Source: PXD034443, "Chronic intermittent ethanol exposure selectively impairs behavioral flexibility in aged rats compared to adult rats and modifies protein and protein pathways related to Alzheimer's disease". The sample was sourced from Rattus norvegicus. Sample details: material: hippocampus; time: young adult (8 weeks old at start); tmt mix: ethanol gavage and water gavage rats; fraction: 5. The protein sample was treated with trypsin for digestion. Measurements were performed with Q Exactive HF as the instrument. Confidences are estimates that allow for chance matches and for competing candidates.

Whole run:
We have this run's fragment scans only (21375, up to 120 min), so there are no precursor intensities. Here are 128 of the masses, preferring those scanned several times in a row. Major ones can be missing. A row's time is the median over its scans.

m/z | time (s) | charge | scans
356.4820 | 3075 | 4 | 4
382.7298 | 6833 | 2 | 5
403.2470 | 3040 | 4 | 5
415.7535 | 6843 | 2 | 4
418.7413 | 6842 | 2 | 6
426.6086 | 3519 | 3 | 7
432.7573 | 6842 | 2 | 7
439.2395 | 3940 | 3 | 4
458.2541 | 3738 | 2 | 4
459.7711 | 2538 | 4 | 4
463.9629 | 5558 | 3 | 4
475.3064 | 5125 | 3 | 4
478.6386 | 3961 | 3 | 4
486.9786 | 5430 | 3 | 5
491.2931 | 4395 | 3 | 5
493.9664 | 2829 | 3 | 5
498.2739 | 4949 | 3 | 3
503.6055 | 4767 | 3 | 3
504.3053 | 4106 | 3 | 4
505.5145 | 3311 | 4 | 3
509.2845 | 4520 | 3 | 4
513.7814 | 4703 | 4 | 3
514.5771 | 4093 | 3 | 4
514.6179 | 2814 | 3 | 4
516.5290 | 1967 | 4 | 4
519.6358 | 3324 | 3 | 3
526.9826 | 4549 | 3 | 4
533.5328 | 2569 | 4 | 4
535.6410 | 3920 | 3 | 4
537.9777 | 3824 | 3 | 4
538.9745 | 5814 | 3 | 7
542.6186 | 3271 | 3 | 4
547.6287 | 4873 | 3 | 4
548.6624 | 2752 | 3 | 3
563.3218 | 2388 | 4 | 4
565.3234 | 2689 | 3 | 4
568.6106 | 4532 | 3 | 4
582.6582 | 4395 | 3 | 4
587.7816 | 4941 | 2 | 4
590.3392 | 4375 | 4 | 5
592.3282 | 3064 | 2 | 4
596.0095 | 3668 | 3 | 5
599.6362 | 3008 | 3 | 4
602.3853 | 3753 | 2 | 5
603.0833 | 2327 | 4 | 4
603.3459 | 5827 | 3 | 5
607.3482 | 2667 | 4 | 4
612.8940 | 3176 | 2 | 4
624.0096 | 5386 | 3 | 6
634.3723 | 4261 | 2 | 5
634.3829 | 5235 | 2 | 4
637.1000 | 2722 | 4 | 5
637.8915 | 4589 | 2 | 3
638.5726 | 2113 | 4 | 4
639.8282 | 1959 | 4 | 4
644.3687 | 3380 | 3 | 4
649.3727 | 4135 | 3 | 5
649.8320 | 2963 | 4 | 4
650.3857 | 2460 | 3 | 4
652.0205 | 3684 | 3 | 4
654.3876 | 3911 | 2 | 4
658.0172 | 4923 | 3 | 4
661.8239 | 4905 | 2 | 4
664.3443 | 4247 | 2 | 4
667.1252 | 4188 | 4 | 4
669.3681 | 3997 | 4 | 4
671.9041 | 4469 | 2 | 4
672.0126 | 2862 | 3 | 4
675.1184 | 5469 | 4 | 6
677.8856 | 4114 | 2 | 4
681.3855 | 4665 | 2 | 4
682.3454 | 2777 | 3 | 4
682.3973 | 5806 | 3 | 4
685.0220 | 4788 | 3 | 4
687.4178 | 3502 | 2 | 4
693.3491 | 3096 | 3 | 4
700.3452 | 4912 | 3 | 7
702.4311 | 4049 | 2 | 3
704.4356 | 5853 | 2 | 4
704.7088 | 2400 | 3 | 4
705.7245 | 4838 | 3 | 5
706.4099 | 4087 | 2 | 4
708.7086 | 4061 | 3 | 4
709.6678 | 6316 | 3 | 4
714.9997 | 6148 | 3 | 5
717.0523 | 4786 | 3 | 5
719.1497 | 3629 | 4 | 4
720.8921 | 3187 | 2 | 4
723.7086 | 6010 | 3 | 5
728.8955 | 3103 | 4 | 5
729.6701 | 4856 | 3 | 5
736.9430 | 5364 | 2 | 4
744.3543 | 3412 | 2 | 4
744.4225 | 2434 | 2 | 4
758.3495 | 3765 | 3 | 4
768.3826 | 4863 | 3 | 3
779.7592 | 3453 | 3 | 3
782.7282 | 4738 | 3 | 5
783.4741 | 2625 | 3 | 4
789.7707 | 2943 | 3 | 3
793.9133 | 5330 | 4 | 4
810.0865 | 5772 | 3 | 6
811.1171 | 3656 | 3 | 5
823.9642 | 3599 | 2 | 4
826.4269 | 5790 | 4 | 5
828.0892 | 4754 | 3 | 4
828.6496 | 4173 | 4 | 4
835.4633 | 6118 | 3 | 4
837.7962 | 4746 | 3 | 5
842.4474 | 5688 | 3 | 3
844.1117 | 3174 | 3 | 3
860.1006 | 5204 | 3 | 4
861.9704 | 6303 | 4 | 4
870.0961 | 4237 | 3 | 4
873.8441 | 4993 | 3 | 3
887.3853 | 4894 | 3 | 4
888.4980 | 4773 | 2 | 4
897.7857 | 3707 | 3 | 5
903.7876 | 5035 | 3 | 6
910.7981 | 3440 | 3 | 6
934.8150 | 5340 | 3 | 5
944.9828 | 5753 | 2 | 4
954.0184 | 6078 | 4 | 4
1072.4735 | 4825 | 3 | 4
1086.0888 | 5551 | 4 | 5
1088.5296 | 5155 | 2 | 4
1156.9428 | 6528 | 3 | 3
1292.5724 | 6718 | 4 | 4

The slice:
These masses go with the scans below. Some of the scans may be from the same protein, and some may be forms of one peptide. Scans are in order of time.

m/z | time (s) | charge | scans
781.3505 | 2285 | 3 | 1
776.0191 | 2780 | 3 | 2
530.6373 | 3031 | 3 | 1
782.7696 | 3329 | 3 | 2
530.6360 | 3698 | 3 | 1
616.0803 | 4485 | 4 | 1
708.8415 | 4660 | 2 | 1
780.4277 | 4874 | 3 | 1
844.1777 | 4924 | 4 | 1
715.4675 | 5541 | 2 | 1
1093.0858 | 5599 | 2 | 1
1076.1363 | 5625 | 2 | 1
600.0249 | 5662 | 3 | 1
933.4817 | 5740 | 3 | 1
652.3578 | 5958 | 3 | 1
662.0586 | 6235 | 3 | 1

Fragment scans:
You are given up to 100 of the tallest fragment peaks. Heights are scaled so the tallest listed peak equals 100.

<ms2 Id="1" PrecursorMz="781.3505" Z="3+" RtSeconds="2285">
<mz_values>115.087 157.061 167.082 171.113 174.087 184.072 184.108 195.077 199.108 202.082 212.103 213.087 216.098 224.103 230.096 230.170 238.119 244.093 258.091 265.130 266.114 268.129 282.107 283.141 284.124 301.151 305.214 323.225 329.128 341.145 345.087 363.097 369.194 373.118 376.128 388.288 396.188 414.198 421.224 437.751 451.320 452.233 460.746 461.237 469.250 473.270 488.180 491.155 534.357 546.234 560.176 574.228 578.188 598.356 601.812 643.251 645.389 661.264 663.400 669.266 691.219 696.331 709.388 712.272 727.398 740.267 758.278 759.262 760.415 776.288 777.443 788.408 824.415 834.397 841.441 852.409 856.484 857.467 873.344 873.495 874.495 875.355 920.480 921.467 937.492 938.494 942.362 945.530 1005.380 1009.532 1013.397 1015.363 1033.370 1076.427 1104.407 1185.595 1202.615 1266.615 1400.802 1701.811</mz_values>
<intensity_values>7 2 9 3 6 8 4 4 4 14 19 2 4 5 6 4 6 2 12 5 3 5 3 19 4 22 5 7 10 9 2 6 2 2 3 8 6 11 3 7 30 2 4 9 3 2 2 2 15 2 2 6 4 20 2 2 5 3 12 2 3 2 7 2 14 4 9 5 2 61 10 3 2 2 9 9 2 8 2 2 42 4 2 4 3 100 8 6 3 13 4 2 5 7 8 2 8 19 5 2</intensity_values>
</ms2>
Assignments: y5 938.494, y5-CH4SO 874.495, y1 451.320, b3 301.151, y2 598.356, y8 1266.615, b3-H2O 283.141, int PN 212.103, y2-CH4SO 534.357, y3 727.398, b2 202.082, y6 1009.532, y3-CH4SO 663.400, int PC[+57.0215] 258.091, int PTSQ 414.198, int PC[+57.0215]A 329.128, y4-CH4SO 777.443, y4 841.441, y5-NH3^2 461.237, int PNE 341.145, y8-CH4SO 1202.615, b2-H2O 184.072, y3-H2O 709.388, b10 1076.427, int C[+57.0215]SD 363.097, int PC[+57.0215]-CO 230.096, int PTSQC[+57.0215] 574.228, a2 174.087, y6-CH4SO 945.530, tag ion 305.214, y5-H2O^2 460.746, y5-NH3 921.467, int SQ 216.098, int PT 199.108, b3-NH3 284.124, int PN-CO 184.108, int SQC[+57.0215] 376.128, int PTSQC[+57.0215]S 661.264, int PT-CO 171.113, y4^2 421.224, int PNEM[+15.9949] 488.180, int C[+57.0215]SD-H2O 345.087, int QC[+57.0215]SD 491.155, int NE 244.093, int DP 213.087, int DPC[+57.0215] 373.118, y4-NH3 824.415, int PC[+57.0215]APNE 669.266, b7-H2O 696.331, y5-H2O 920.480
Leading candidate: NSVPTSQC[+57.0215]SDPC[+57.0215]APNEM[+15.9949]K[+304.2071] (confidence 99%)

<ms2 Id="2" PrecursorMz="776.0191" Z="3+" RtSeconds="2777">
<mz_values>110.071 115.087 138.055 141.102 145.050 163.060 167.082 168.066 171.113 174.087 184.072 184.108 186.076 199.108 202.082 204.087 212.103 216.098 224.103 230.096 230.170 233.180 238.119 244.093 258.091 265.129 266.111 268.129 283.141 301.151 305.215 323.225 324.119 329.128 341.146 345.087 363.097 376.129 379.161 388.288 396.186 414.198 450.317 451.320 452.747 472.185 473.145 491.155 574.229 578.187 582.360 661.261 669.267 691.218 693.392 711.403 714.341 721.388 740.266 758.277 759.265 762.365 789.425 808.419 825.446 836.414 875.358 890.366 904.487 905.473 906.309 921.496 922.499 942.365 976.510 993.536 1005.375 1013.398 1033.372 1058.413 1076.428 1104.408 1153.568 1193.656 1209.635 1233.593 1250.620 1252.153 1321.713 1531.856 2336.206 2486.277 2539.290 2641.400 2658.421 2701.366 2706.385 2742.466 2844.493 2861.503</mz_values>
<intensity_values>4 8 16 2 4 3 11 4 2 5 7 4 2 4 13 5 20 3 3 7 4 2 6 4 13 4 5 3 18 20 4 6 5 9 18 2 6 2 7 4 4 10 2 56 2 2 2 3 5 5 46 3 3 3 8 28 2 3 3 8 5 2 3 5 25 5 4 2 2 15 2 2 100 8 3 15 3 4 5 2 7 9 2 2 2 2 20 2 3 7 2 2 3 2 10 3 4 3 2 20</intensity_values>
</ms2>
Against scan 1, this peptide measures about 15.99 Da lighter. The peaks in common include scan 1's b2, b3, b10 and y1. Shifted by that mass: that scan's y2 to 582.360, y3 to 711.403, y4 to 825.446, y5 to 922.499, y6 to 993.536.
Assignments: y5 922.499, y1 451.320, y2 582.360, y3 711.403, y4 825.446, b3 301.151, int PN 212.103, y8 1250.620, b3-H2O 283.141, int PNE 341.146, y6 993.536, y5-NH3 905.473, b2 202.082, int PC[+57.0215] 258.091, int PTSQ 414.198, int PC[+57.0215]A 329.128, y3-H2O 693.392, b10 1076.428, int PC[+57.0215]-CO 230.096, b2-H2O 184.072, int C[+57.0215]SD 363.097, a2 174.087, int PTSQC[+57.0215] 574.229, y4-NH3 808.419, int PN-CO 184.108, int PT 199.108, tag ion 305.215, int NE 244.093, int SQ 216.098, int PC[+57.0215]APNE 669.267, y6-NH3 976.510, int QC[+57.0215]SD 491.155, int PTSQC[+57.0215]S 661.261, y5-H2O 904.487, y7 1153.568, int PT-CO 171.113, int PNEM 472.185, b7 714.341, y8-NH3 1233.593, int C[+57.0215]SD-H2O 345.087, int SQC[+57.0215] 376.129, b10-H2O 1058.413, y5-H2O^2 452.747
Leading candidate: NSVPTSQC[+57.0215]SDPC[+57.0215]APNEMK[+304.2071] (confidence 99%)

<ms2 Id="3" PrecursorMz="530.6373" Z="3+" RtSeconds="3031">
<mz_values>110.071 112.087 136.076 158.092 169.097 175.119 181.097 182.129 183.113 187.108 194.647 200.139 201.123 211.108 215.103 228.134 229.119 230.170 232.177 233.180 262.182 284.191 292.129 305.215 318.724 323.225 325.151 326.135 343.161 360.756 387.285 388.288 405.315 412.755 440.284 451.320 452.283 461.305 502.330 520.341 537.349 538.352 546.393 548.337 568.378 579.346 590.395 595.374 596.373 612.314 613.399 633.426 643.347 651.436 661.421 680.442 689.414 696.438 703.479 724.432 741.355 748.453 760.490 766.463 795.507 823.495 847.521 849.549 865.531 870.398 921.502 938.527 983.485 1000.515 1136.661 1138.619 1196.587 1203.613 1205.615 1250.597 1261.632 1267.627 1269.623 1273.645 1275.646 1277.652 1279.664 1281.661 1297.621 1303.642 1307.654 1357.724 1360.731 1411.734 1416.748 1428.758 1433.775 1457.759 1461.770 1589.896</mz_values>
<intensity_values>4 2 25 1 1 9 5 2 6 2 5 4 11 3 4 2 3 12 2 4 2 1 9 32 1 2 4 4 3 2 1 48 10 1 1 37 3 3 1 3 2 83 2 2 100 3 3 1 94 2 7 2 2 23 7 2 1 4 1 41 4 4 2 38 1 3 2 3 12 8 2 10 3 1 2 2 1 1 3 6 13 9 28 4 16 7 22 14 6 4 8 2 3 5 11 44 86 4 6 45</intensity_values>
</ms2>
Assignments: precursor 1589.896, tag ion 305.215, y1 175.119, b4 870.398, b3 741.355, y4 849.549, b1 452.283, b5 983.485, y2-NH3 590.395, y6 1138.619, b2 612.314, y3^2 360.756, imm R-NH3 112.087, y3-NH3 703.479, y1-NH3 158.092
Leading candidate: [+304.2071]-FC[+57.0215]EEIK[+304.2071]R (confidence 90%)

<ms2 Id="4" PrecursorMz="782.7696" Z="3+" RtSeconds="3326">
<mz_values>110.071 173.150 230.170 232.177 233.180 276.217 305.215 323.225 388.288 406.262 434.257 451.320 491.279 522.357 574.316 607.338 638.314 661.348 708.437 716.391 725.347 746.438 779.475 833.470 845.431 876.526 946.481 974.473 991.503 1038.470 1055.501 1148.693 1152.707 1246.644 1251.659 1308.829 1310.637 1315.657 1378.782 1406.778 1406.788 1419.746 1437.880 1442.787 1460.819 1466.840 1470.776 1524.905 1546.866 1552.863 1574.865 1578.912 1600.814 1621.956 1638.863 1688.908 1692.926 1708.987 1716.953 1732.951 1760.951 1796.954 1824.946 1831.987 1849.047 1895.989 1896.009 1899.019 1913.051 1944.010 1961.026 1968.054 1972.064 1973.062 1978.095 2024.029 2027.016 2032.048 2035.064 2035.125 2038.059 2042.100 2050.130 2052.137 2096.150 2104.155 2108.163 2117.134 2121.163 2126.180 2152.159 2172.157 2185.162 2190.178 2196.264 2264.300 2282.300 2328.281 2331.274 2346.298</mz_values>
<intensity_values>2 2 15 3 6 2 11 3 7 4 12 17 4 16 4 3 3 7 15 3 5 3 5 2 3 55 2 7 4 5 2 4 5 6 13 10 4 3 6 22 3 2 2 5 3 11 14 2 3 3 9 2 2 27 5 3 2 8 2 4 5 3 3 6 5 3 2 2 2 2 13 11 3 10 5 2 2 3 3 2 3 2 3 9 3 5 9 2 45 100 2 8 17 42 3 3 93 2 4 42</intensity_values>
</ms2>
Assignments: y5 876.526, precursor 2346.298, y9 1621.956, b8-CH4SO 1406.778, y1 451.320, y2 522.357, y3 708.437, b8 1470.776, b1 434.257, tag ion 305.215, y6 1308.829, b10-CH4SO 1574.865, y10 1708.987, b7-CH4SO 974.473, b4-CH4SO 661.348, b12-CH4SO 1831.987, b4 725.347, b11-CH4SO 1760.951, y12-CH4SO 1849.047, a8 1442.787, y4 779.475, b7 1038.470, b10 1638.863, a1 406.262, b2 491.279, b3-CH4SO 574.316, int PSEK[+304.2071] 746.438, b11 1824.946, b3 638.314, b12 1895.989, b6-CH4SO 845.431, a11 1796.954, y7 1437.880, y12 1913.051, y12-NH3 1896.009, y8 1524.905
Leading candidate: [+304.2071]-EGM[+15.9949]SPSEK[+304.2071]PAWAK[+304.2071] (confidence 99%)

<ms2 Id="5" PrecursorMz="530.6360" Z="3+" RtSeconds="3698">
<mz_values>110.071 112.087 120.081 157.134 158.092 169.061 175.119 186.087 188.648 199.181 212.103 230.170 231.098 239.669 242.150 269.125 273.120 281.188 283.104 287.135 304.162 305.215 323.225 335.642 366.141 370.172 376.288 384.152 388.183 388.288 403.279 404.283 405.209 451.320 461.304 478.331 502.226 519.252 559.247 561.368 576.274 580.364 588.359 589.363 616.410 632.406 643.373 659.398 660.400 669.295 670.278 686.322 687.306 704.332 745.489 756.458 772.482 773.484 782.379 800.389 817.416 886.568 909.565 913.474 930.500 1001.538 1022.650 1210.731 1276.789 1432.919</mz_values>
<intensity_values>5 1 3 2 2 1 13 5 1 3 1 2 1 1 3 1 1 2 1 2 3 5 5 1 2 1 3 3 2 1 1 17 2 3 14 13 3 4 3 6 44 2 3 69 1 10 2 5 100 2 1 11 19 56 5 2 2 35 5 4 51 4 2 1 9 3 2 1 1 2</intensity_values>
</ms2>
Assignments: b4 660.400, b3 589.363, y6 704.332, y7 817.416, y5 576.274, b5 773.484, y6-NH3 687.306, b1 404.283, b2 461.304, y1 175.119, y6-H2O 686.322, a4 632.406, y8 930.500, a3 561.368, a5 745.489, int GQ 186.087, tag ion 305.215, y7-NH3 800.389, y4 519.252, b6 886.568, y9 1001.538, y5-NH3 559.247, a1 376.288, int LQ 242.150, y2 304.162, y4-NH3 502.226, b4-NH3 643.373, y1-NH3 158.092, y3 405.209, b5-NH3 756.458, y3-NH3 388.183, y2-NH3 287.135, imm R-NH3 112.087, int GNT 273.120, int TE 231.098, y8-NH3 913.474
Leading candidate: [+304.2071]-VGQALLQGNTER (confidence 99%)

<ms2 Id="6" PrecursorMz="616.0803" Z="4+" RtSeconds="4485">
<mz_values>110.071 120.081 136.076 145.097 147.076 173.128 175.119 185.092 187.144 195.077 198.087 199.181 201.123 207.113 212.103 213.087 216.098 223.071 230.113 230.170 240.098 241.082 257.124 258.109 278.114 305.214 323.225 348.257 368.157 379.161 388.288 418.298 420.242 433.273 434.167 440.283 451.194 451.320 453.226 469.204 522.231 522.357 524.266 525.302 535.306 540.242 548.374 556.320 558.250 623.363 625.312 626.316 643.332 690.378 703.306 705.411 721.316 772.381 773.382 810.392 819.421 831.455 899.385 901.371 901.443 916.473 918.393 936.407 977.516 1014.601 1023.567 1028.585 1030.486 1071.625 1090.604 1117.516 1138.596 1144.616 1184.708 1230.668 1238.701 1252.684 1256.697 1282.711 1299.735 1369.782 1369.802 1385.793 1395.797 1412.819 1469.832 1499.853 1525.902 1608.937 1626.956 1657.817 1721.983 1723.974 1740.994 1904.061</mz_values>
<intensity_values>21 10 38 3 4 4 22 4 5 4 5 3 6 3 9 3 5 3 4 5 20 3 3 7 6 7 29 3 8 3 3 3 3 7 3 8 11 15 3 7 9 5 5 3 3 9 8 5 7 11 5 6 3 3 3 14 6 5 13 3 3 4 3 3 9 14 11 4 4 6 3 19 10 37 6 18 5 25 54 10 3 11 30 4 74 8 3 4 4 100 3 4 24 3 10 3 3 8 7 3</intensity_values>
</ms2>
Assignments: nothing assigned
Leading candidate: unassigned

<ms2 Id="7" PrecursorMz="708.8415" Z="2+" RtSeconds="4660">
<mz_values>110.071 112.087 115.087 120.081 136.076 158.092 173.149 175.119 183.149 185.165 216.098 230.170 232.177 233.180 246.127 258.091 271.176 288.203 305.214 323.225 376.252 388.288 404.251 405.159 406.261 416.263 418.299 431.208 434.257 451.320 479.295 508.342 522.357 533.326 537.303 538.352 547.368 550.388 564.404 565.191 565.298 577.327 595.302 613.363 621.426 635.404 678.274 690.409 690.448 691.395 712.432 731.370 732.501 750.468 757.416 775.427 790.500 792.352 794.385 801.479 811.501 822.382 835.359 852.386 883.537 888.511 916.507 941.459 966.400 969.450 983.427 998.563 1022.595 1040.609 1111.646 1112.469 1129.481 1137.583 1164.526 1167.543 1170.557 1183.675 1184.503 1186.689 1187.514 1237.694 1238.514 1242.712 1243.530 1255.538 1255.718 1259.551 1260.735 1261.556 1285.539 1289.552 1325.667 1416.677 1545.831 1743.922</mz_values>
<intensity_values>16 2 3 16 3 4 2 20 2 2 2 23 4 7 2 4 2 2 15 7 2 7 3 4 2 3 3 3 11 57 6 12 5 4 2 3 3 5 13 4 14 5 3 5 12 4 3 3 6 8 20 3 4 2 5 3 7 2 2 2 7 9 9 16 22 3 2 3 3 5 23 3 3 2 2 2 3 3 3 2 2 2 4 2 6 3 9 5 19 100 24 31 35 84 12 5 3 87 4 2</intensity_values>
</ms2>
Assignments: precursor 1416.677, y7 983.427, y1 175.119, y6 852.386, imm F 120.081, tag ion 305.214, b2 565.298, b1 434.257, y6-NH3 835.359, b4 822.382, b5 969.450, y1-NH3 158.092, y7-NH3 966.400, b6 1129.481, y4 595.302, y3-NH3 431.208, a5 941.459, y2-NH3 271.176, a1 406.261, y2 288.203, a2 537.303, imm R-NH3 112.087, a4 794.385
Leading candidate: [+304.2071]-EMPC[+57.0215]FC[+57.0215]LR (confidence 99%)

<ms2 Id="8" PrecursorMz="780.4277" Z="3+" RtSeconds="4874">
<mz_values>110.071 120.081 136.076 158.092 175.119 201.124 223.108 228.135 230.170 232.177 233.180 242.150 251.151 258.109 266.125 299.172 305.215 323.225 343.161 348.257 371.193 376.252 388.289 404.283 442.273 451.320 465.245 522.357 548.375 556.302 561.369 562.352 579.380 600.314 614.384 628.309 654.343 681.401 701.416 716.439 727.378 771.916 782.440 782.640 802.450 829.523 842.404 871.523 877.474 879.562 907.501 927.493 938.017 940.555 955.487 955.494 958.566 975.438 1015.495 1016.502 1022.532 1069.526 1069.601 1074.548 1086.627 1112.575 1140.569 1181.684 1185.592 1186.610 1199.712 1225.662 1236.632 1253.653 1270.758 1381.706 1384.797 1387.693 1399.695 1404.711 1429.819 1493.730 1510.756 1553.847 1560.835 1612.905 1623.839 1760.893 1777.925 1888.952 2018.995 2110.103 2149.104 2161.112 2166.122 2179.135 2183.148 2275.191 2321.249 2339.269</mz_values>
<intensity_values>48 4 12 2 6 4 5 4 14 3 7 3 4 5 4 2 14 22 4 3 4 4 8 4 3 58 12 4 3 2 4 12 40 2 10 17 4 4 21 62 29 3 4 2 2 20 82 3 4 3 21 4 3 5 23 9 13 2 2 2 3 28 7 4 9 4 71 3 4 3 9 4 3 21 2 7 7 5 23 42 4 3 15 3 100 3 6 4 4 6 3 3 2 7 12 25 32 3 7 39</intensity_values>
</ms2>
Assignments: b4 842.404, b7 1140.569, y3 716.439, y1 451.320, imm H 110.071, y2 579.380, precursor 2339.269, b3 727.378, b6 1069.526, b5 955.487, b8 1253.653, y4 829.523, b2 628.309, b10 1510.756, tag ion 305.215, y5 958.566, b1 465.245, y2-NH3 562.352, imm Y 136.076, y6 1086.627, y7 1199.712, y9 1384.797, y6-NH3 1069.601, b9 1381.706, b11 1623.839, b13 1888.952, int QE 258.109, y5-H2O 940.555, int HQ 266.125, int LH 251.151, y2-H2O 561.369, a7 1112.575, b12 1760.893, int DIN 343.161, a5 927.493, a8 1225.662, int IN 228.135, int LQE 371.193, b10-NH3 1493.730, y11 1612.905, int LQ 242.150, b8-NH3 1236.632, y13^2 938.017, int INA 299.172, a2 600.314
Leading candidate: [+304.2071]-C[+57.0215]YVDINALQELHQK[+304.2071] (confidence 99%)

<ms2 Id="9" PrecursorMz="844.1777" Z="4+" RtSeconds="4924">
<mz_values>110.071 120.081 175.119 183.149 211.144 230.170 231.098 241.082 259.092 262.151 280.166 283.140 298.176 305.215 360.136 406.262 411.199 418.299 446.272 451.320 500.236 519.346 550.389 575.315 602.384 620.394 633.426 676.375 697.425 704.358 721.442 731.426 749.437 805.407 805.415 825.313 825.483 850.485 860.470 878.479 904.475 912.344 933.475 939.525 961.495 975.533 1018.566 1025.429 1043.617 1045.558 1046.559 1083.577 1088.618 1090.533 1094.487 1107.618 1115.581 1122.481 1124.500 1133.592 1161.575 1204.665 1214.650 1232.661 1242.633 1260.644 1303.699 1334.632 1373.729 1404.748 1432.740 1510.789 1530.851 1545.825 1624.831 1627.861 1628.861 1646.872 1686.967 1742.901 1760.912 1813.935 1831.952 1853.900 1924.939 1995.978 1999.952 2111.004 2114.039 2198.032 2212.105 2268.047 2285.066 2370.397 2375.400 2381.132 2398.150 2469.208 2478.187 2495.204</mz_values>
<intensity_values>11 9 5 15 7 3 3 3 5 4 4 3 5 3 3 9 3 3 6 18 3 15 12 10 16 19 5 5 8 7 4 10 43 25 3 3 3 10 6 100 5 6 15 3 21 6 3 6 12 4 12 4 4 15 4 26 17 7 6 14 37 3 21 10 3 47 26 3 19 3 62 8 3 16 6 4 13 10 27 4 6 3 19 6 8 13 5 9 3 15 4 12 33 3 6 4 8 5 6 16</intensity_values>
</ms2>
Assignments: b5 878.479, y12 1260.644, b4 749.437, y11 1161.575, y22 2285.066, y7 805.407, y9 961.495, b3 620.394, y13 1373.729, y24 2495.204, b3-H2O 602.384, int PL-CO 183.149, y21 2198.032, y10 1090.533, b2 519.346, y19 1995.978, y22-NH3 2268.047, imm H 110.071, b4-H2O 731.426, y5 575.315, a5 850.485, y20 2111.004, b1 406.262, y23 2398.150, y14 1510.789, y18 1924.939, int PL 211.144, y6 704.358, b5-H2O 860.470, y4 446.272, y24-NH3 2478.187, b6 975.533, y15 1624.831, y17 1853.900, int PLS 298.176, b21 2469.208, y8 904.475, y1 175.119, b16 1999.952, int EE 259.092, a4 721.442, y2 262.151, b7 1088.618, y23-NH3 2381.132, b18 2212.105, int PLS-H2O 280.166, int TE 231.098, tag ion 305.215, int PLSSD 500.236, int EE-H2O 241.082, y12-H2O 1242.633
Leading candidate: [+304.2071]-TLTEEPLSSDAANDNHIVAEGVTEEALSR via the M+1 peak (confidence 99%)

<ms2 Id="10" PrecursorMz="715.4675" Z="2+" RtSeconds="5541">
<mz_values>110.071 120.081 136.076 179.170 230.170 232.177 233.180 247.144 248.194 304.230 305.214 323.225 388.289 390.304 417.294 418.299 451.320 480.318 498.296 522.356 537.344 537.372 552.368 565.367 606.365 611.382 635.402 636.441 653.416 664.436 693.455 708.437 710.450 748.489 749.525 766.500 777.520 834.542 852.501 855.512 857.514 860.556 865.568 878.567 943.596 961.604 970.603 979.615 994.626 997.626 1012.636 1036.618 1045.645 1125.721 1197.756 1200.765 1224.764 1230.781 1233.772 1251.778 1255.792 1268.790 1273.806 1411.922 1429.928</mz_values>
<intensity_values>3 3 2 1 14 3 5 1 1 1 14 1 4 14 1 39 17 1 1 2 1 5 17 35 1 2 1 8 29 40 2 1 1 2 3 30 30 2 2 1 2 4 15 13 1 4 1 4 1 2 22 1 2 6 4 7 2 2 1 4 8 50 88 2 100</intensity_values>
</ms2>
Assignments: precursor 1429.928, b3 664.436, b1 418.299, b2 565.367, y4 766.500, b4 777.520, y3 653.416, y6 1012.636, y2 552.368, y1 451.320, y5 865.568, tag ion 305.214, a1 390.304, b5 878.567, a3 636.441, a2 537.372, b6-H2O 961.604, b5-H2O 860.556, b6 979.615, imm F 120.081, a4 749.525, y4-H2O 748.489, y3-H2O 635.402, int FV 247.144, y6-H2O 994.626
Leading candidate: [+304.2071]-LFVLTTK[+304.2071] (confidence 99%)

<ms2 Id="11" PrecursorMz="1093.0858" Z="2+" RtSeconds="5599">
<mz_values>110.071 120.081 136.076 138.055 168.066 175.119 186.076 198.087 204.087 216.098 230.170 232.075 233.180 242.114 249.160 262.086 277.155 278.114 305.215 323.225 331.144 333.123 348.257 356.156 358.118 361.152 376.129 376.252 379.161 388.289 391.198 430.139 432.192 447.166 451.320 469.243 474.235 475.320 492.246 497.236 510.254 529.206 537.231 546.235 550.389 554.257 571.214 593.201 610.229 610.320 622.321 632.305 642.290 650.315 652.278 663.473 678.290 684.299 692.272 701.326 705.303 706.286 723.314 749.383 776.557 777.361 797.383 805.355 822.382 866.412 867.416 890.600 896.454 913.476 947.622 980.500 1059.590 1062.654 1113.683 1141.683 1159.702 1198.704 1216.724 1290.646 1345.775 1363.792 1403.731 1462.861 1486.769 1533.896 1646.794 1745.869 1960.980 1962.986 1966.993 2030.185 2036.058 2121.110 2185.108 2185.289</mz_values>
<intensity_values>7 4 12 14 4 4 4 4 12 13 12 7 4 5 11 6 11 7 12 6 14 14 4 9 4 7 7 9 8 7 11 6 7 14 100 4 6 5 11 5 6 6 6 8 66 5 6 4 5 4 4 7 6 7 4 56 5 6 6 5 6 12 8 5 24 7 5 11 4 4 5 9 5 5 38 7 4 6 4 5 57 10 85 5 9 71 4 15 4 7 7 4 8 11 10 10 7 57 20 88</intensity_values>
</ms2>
Assignments: y1 451.320, y9 1216.724, y10 1363.792, y2 550.389, y8 1159.702, y3 663.473, y6 947.622, y4 776.557, y11 1462.861, int C[+57.0215]AV 331.144, int TC[+57.0215]A 333.123, int NTC[+57.0215]A 447.166, int NT 216.098, tag ion 305.215, b6-NH3 706.286, imm Y 136.076, a2 249.160, b7-NH3 805.355, b2 277.155, b3 391.198, b4 492.246, y9-H2O 1198.704, y5 890.600, y10-H2O 1345.775, int YNT 379.161, b6 723.314, int YN 278.114, int NTC[+57.0215] 376.129, int TC[+57.0215]AV 432.192, int C[+57.0215]A 232.075, y12 1533.896, int YNT-H2O 361.152, b4-H2O 474.235, y7 1062.654, b6-H2O 705.303, int TC[+57.0215] 262.086, y8-H2O 1141.683, int PDGNL 497.236, imm F 120.081, int NTC[+57.0215]-H2O 358.118, b5 652.278, b7 822.382, int NT-H2O 198.087, int PDGNLL 610.320
Leading candidate: LYNTC[+57.0215]AVFGPDGNLLVK[+304.2071] (confidence 99%)

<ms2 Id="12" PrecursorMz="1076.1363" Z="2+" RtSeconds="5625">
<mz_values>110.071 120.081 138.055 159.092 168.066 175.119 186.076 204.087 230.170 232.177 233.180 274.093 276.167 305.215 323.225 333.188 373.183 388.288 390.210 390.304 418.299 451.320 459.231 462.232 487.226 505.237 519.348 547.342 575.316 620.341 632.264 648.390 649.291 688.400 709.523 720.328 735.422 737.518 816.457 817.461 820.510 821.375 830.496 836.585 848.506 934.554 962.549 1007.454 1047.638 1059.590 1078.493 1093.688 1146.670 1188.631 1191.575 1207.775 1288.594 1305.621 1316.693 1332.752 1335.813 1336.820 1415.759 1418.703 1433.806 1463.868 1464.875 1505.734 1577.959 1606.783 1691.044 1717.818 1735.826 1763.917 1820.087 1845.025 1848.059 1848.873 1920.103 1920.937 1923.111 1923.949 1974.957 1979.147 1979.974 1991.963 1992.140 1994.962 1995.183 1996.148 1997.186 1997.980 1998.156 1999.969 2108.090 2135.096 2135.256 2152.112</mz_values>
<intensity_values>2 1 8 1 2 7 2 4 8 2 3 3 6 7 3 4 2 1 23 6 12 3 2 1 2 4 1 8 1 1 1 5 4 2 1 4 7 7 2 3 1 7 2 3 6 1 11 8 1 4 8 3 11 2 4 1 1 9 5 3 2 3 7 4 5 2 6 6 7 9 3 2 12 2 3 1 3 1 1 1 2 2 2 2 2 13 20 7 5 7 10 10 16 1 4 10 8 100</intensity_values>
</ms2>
Assignments: tag ion 305.215, y1 175.119, b1 737.518, y3 333.188, b2 836.585, b4 1093.688, y7 816.457, b7 1463.868, y6 688.400, b6 1335.813, a1 709.523, y5 575.316, y4 462.232
Leading candidate: [+304.2071]-K[+304.2071]VQELEQLIESAR (confidence 90%)

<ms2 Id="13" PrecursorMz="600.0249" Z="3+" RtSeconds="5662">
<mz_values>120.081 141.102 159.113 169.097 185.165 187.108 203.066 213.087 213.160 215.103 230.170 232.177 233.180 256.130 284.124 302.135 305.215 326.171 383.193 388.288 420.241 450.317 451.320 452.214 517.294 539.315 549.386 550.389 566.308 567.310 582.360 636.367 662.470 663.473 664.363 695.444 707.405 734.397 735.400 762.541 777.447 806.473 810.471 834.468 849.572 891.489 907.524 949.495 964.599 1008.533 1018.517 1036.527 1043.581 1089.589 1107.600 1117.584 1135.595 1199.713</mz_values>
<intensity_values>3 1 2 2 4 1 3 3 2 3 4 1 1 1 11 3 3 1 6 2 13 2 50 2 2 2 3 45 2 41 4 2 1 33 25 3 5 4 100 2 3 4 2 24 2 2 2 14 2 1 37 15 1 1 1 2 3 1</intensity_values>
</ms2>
Assignments: b4 735.400, y1 451.320, y2 550.389, b2 567.310, b7-H2O 1018.517, y3 663.473, b3 664.363, b5 834.468, b7 1036.527, b6 949.495, b1 420.241, int VDS-H2O 284.124, int PAVD 383.193, a4 707.405, int VL-CO 185.165, a5 806.473, tag ion 305.215, imm F 120.081, b8 1135.595, int VD 215.103, int VDS 302.135, int DS 203.066, y4 762.541, b8-H2O 1117.584, int SV-CO 159.113, y6 964.599, a2 539.315, int VL 213.160, int PA 169.097, a3 636.367, y5 849.572, int SV 187.108, a7 1008.533, a8 1107.600, int PA-CO 141.102
Leading candidate: [+304.2071]-DFPAVDSVLVK[+304.2071] (confidence 99%)
Apparently also in the isolation window: [+304.2071]-DPFLNPDLMK[+304.2071], 3+, precursor 600.01. Ions: b2 517.294, y2 582.360, y3 695.444, b4 777.447, y4 810.471, b5 891.489, y5 907.524

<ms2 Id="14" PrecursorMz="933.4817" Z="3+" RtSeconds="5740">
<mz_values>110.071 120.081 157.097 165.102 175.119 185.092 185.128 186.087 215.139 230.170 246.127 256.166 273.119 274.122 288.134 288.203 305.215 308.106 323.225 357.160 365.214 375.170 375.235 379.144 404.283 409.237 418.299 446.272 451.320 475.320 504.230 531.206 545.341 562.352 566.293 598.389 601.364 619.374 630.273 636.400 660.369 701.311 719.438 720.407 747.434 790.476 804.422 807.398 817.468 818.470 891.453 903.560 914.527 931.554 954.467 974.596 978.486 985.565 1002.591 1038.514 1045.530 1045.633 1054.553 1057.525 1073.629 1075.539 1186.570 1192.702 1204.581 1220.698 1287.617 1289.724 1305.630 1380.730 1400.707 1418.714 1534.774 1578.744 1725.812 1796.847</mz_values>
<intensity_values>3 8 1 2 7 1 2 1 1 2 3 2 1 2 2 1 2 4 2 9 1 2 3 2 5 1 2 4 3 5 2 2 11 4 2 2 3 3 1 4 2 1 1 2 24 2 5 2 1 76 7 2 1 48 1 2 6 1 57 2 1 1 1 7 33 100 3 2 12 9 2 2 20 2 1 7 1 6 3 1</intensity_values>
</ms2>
Assignments: y11 1075.539, b6 818.470, b8 1002.591, b7 931.554, b9 1073.629, b5 747.434, y13 1305.630, y12 1204.581, y5 545.341, b10 1220.698, int C[+57.0215]LT-H2O 357.160, imm F 120.081, y11-H2O 1057.525, y14 1418.714, y1 175.119, y9 891.453, y10 978.486, y15 1578.744, b1 404.283, b2 475.320, y8 804.422, int FC[+57.0215] 308.106, b3 562.352, y4 446.272, b4 619.374, y12-H2O 1186.570, y3 375.235, int C[+57.0215]L-CO 246.127, y16 1725.812, b4-H2O 601.364, a7 903.560, int PSSGSD 531.206, tag ion 305.215, int C[+57.0215]L 274.122, int C[+57.0215]LT 375.170, b11 1380.730, a8 974.596, y6 660.369, int AL 185.128, a6 790.476, int AFC[+57.0215] 379.144, a10 1192.702, y13-H2O 1287.617, int ALA 256.166, y2 288.203, y17 1796.847, int PS 185.092, b8-NH3 985.565, a5 719.438, a9 1045.633, int GQ 186.087, b7-NH3 914.527, y14-H2O 1400.707, int SGQ 273.119, int PS-CO 157.097, int LT 215.139
Leading candidate: [+304.2071]-VASGQALAAFC[+57.0215]LTEPSSGSDVASIR (confidence 99%)

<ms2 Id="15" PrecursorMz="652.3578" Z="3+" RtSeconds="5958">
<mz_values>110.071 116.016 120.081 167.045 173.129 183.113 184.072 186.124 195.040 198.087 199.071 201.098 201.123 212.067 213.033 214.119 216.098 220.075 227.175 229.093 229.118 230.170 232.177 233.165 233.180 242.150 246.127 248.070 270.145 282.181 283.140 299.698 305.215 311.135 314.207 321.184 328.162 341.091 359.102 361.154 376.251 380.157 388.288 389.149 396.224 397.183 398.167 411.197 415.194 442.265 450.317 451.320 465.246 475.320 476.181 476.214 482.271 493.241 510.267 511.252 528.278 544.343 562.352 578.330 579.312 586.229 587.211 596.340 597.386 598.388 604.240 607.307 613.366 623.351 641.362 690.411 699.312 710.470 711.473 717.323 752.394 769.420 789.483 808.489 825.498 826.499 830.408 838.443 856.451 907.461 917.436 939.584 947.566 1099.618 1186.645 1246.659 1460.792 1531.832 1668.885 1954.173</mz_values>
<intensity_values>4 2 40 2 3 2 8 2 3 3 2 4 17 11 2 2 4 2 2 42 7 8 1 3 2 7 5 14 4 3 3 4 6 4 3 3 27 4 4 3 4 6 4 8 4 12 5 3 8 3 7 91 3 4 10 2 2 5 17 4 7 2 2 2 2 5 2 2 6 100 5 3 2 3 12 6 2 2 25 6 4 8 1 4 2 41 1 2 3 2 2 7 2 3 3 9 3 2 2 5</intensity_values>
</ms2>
Assignments: y2 598.388, y1 451.320, b2 229.093, y4 826.499, imm F 120.081, b3 328.162, y3 711.473, b5-H2O 510.267, int SL 201.123, int SC[+57.0215] 248.070, b6 641.362, b4-H2O 397.183, b2-NH3 212.067, int SC[+57.0215]ID 476.181, int C[+57.0215]ID 389.149, b4 415.194, b7 769.420, int LQ 242.150, y5 939.584, int ID 229.118, b5 528.278, tag ion 305.215, b4-NH3 398.167, b3-NH3 311.135, int QS 216.098, y2^2 299.698, b5-NH3 511.252, y4-H2O 808.489, b7-NH3 752.394, a2 201.098, y6 1099.618, int QS-H2O 198.087, y7 1186.645, int SC[+57.0215]I 361.154, int SLL 314.207, int SLLQ 442.265, int SL-CO 173.129, b6-H2O 623.351, b8 856.451, int SL-H2O 183.113, a6 613.366, b8-H2O 838.443, int SC[+57.0215]-CO 220.075, int NV-CO 186.124, int LL 227.175, int NV 214.119
Leading candidate: NNVSLLQSC[+57.0215]IDLFK[+304.2071] (confidence 99%)

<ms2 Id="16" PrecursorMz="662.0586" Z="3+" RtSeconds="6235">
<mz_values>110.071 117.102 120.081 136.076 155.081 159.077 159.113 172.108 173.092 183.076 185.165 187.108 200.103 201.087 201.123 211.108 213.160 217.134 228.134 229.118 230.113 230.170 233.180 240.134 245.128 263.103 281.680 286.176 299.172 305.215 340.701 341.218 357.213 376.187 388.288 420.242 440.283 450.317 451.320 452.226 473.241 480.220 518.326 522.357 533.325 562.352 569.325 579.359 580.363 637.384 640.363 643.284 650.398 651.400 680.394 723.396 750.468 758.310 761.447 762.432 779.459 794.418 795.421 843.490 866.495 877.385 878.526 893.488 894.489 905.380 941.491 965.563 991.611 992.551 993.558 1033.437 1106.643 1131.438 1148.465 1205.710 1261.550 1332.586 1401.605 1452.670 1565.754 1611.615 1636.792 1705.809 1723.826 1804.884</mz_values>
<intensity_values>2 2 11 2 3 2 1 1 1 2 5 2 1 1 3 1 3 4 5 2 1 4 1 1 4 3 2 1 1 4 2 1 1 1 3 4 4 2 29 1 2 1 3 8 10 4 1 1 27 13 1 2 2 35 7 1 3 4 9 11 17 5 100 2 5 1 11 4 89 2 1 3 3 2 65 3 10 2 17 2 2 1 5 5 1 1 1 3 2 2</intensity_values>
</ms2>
Assignments: b4 795.421, b5 894.489, b6 993.558, y3 651.400, y1 451.320, y2 580.363, y4 779.459, imm F 120.081, y4-NH3 762.432, y5 878.526, b7 1106.643, b2 533.325, y4-H2O 761.447, b3 680.394, int VQ 228.134, int VI-CO 185.165, a5 866.495, int VIVQ 440.283, tag ion 305.215, b1 420.242, y2-H2O 562.352, int FD 263.103, int VI 213.160, a6 965.563, y6 991.611, y2-H2O^2 281.680, b8 1205.710, int AE-H2O 183.076, int VQA 299.172, int AE-CO 173.092, int QA 200.103, int LFD 376.187, int AE 201.087, int IVQ 341.218, int QA-CO 172.108
Leading candidate: [+304.2071]-DLFDVVIVQAEK[+304.2071] (confidence 99%)

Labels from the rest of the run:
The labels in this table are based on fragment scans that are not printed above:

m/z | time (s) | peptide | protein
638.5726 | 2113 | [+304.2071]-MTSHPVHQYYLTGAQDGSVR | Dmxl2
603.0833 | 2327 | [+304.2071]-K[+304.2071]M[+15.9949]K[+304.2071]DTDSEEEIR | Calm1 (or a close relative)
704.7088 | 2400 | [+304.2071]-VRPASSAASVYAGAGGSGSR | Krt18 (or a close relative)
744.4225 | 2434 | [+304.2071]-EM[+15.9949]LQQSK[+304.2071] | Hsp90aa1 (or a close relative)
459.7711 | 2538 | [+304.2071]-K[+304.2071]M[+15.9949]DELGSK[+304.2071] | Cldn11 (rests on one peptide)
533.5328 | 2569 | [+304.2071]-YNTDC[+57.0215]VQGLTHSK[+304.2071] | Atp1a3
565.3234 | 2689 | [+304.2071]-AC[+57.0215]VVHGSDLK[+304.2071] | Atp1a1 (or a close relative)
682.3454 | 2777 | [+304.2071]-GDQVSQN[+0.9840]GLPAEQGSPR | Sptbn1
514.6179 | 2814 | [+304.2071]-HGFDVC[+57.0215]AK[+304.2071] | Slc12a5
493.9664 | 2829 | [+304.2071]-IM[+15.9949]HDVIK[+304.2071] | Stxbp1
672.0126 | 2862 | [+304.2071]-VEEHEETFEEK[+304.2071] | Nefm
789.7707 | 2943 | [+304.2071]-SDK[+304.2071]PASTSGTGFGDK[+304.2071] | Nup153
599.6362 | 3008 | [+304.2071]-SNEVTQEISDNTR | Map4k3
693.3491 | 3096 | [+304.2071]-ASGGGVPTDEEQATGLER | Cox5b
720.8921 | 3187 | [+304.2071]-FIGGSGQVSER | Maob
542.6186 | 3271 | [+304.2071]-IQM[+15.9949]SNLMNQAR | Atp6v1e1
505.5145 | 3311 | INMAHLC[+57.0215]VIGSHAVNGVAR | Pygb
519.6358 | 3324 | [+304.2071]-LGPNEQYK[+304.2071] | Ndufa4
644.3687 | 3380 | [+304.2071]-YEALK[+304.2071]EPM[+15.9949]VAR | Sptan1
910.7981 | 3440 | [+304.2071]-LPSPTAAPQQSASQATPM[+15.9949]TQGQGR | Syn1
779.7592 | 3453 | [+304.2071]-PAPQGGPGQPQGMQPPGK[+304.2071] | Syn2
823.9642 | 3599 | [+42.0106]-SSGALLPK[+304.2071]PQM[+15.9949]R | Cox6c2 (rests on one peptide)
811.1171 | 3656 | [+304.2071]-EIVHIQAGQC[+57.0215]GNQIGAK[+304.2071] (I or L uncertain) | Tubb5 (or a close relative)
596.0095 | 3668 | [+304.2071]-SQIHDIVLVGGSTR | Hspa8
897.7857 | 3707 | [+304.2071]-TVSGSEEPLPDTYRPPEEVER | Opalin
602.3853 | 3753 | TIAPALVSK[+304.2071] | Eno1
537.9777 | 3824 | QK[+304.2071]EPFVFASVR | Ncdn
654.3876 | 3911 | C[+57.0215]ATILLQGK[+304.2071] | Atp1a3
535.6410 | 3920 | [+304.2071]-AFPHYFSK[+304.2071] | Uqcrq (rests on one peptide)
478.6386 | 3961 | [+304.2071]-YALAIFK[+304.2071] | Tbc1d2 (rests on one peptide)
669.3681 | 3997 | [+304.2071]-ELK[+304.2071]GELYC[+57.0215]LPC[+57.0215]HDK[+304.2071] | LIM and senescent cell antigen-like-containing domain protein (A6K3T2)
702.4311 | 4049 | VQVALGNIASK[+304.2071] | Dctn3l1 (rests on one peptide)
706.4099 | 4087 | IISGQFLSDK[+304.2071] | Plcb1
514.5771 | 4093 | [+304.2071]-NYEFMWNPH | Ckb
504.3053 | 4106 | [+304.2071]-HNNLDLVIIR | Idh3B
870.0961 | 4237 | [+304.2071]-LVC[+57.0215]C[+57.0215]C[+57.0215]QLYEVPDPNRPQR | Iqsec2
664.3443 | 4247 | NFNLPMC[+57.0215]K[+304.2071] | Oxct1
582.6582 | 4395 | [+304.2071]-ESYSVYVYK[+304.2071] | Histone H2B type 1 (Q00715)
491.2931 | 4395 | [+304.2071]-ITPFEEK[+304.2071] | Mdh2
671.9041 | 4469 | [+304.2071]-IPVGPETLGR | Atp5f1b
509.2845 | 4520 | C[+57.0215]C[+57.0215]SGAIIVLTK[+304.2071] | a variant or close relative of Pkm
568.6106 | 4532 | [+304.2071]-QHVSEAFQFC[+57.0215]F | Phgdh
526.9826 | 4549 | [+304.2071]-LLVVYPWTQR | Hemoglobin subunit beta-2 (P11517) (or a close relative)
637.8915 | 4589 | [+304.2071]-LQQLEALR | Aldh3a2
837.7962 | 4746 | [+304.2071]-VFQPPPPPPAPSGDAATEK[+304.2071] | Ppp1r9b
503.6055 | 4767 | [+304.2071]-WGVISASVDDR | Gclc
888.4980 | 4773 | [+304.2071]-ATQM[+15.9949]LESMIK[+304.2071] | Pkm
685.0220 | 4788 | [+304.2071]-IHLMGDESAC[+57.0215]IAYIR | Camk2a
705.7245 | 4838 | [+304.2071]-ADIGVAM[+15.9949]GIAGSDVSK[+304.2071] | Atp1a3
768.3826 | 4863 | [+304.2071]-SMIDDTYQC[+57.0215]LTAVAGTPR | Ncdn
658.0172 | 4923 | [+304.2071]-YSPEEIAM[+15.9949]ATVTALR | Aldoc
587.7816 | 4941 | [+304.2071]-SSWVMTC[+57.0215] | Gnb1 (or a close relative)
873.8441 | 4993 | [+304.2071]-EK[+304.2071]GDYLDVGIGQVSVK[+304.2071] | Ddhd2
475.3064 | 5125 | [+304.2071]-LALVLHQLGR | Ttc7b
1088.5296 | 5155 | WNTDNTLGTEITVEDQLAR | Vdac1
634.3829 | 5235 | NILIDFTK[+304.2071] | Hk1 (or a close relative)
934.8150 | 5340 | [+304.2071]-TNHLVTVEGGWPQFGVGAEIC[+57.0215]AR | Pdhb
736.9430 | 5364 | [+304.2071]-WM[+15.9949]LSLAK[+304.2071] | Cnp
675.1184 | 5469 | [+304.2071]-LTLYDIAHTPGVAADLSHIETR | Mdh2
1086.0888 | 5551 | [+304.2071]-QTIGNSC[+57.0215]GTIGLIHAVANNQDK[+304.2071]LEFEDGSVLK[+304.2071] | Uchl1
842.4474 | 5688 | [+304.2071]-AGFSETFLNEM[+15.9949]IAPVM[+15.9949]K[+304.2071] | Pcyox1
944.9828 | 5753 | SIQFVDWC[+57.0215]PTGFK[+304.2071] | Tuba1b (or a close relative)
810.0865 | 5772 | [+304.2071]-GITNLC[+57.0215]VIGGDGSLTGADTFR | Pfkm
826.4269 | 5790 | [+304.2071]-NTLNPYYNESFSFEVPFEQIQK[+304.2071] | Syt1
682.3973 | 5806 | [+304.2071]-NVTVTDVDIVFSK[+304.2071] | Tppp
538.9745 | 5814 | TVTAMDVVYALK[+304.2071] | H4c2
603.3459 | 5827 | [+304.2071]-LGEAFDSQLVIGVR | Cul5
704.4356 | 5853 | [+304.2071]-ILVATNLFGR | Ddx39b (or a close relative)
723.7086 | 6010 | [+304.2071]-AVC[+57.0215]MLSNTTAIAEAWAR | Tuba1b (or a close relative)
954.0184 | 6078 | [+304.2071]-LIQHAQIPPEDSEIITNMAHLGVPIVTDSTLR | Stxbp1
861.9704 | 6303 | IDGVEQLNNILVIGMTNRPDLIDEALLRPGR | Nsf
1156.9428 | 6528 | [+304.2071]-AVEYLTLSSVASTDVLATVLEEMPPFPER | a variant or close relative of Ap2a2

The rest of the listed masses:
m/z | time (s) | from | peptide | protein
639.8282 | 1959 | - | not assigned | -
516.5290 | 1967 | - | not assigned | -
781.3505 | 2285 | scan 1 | NSVPTSQC[+57.0215]SDPC[+57.0215]APNEM[+15.9949]K[+304.2071] | Grm3
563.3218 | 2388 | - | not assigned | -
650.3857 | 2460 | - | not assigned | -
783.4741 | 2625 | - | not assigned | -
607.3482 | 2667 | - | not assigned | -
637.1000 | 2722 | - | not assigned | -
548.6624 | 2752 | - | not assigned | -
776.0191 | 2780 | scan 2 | NSVPTSQC[+57.0215]SDPC[+57.0215]APNEMK[+304.2071] | Grm3
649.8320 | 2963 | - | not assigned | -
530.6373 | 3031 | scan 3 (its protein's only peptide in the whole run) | [+304.2071]-FC[+57.0215]EEIK[+304.2071]R | Dpy19l3 (rests on one peptide)
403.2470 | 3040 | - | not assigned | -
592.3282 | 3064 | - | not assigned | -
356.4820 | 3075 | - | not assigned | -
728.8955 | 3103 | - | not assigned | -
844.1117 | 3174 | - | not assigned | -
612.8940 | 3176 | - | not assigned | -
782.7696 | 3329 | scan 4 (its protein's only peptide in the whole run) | [+304.2071]-EGM[+15.9949]SPSEK[+304.2071]PAWAK[+304.2071] | Tnik (rests on one peptide)
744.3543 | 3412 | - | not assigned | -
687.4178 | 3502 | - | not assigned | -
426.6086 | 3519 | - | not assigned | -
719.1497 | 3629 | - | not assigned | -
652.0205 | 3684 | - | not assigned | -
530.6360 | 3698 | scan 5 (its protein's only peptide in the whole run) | [+304.2071]-VGQALLQGNTER | Protein tyrosine phosphatase SH-PTP2 (Q62987) (rests on one peptide)
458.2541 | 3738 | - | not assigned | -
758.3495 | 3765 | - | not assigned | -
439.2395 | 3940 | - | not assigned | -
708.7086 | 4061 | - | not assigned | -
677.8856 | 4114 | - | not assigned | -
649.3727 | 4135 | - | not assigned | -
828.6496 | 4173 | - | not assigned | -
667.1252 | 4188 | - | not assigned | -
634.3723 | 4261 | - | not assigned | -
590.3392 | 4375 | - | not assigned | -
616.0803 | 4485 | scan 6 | not assigned | -
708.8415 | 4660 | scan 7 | [+304.2071]-EMPC[+57.0215]FC[+57.0215]LR | Nudcd1
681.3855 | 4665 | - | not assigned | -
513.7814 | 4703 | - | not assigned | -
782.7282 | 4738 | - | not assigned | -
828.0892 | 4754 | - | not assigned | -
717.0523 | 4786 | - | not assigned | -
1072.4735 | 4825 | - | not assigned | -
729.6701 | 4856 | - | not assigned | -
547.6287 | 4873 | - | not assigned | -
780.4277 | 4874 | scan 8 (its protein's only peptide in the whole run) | [+304.2071]-C[+57.0215]YVDINALQELHQK[+304.2071] | Ttc39c (rests on one peptide)
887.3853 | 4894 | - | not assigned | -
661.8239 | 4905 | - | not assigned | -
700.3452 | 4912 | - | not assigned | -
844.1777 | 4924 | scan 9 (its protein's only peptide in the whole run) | [+304.2071]-TLTEEPLSSDAANDNHIVAEGVTEEALSR via the M+1 peak | Ttc39c (rests on one peptide)
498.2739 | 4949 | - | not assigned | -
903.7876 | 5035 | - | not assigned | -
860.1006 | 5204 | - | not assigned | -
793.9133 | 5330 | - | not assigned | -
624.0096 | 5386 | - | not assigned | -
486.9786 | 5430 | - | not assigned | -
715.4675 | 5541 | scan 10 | [+304.2071]-LFVLTTK[+304.2071] | Nudcd1
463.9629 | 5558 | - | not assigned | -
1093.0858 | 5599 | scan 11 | LYNTC[+57.0215]AVFGPDGNLLVK[+304.2071] | Nit2
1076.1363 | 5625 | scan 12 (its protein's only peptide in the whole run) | [+304.2071]-K[+304.2071]VQELEQLIESAR | Sgsm1 (rests on one peptide)
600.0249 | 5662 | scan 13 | [+304.2071]-DFPAVDSVLVK[+304.2071] | Hectd3
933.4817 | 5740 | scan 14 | [+304.2071]-VASGQALAAFC[+57.0215]LTEPSSGSDVASIR | Acadvl
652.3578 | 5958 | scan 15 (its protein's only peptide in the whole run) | NNVSLLQSC[+57.0215]IDLFK[+304.2071] | Snx5 (rests on one peptide)
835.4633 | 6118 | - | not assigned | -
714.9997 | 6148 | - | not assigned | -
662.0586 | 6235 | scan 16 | [+304.2071]-DLFDVVIVQAEK[+304.2071] | Nt5dc3
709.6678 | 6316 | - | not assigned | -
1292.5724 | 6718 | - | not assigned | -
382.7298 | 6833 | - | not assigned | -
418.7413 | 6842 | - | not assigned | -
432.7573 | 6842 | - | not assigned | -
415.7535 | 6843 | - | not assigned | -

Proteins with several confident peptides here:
- Scans 7 and 10: 2 peptides of NudC domain-containing protein 1 (Nudcd1, A0A9K3Y8F7). These scans cover residues 448-455 and 563-569 of its 580 residues.
- Scans 8 and 9: 2 peptides of Tetratricopeptide repeat protein 39C (Ttc39c, Q0VGK2). These scans cover residues 111-153 of its 522 residues.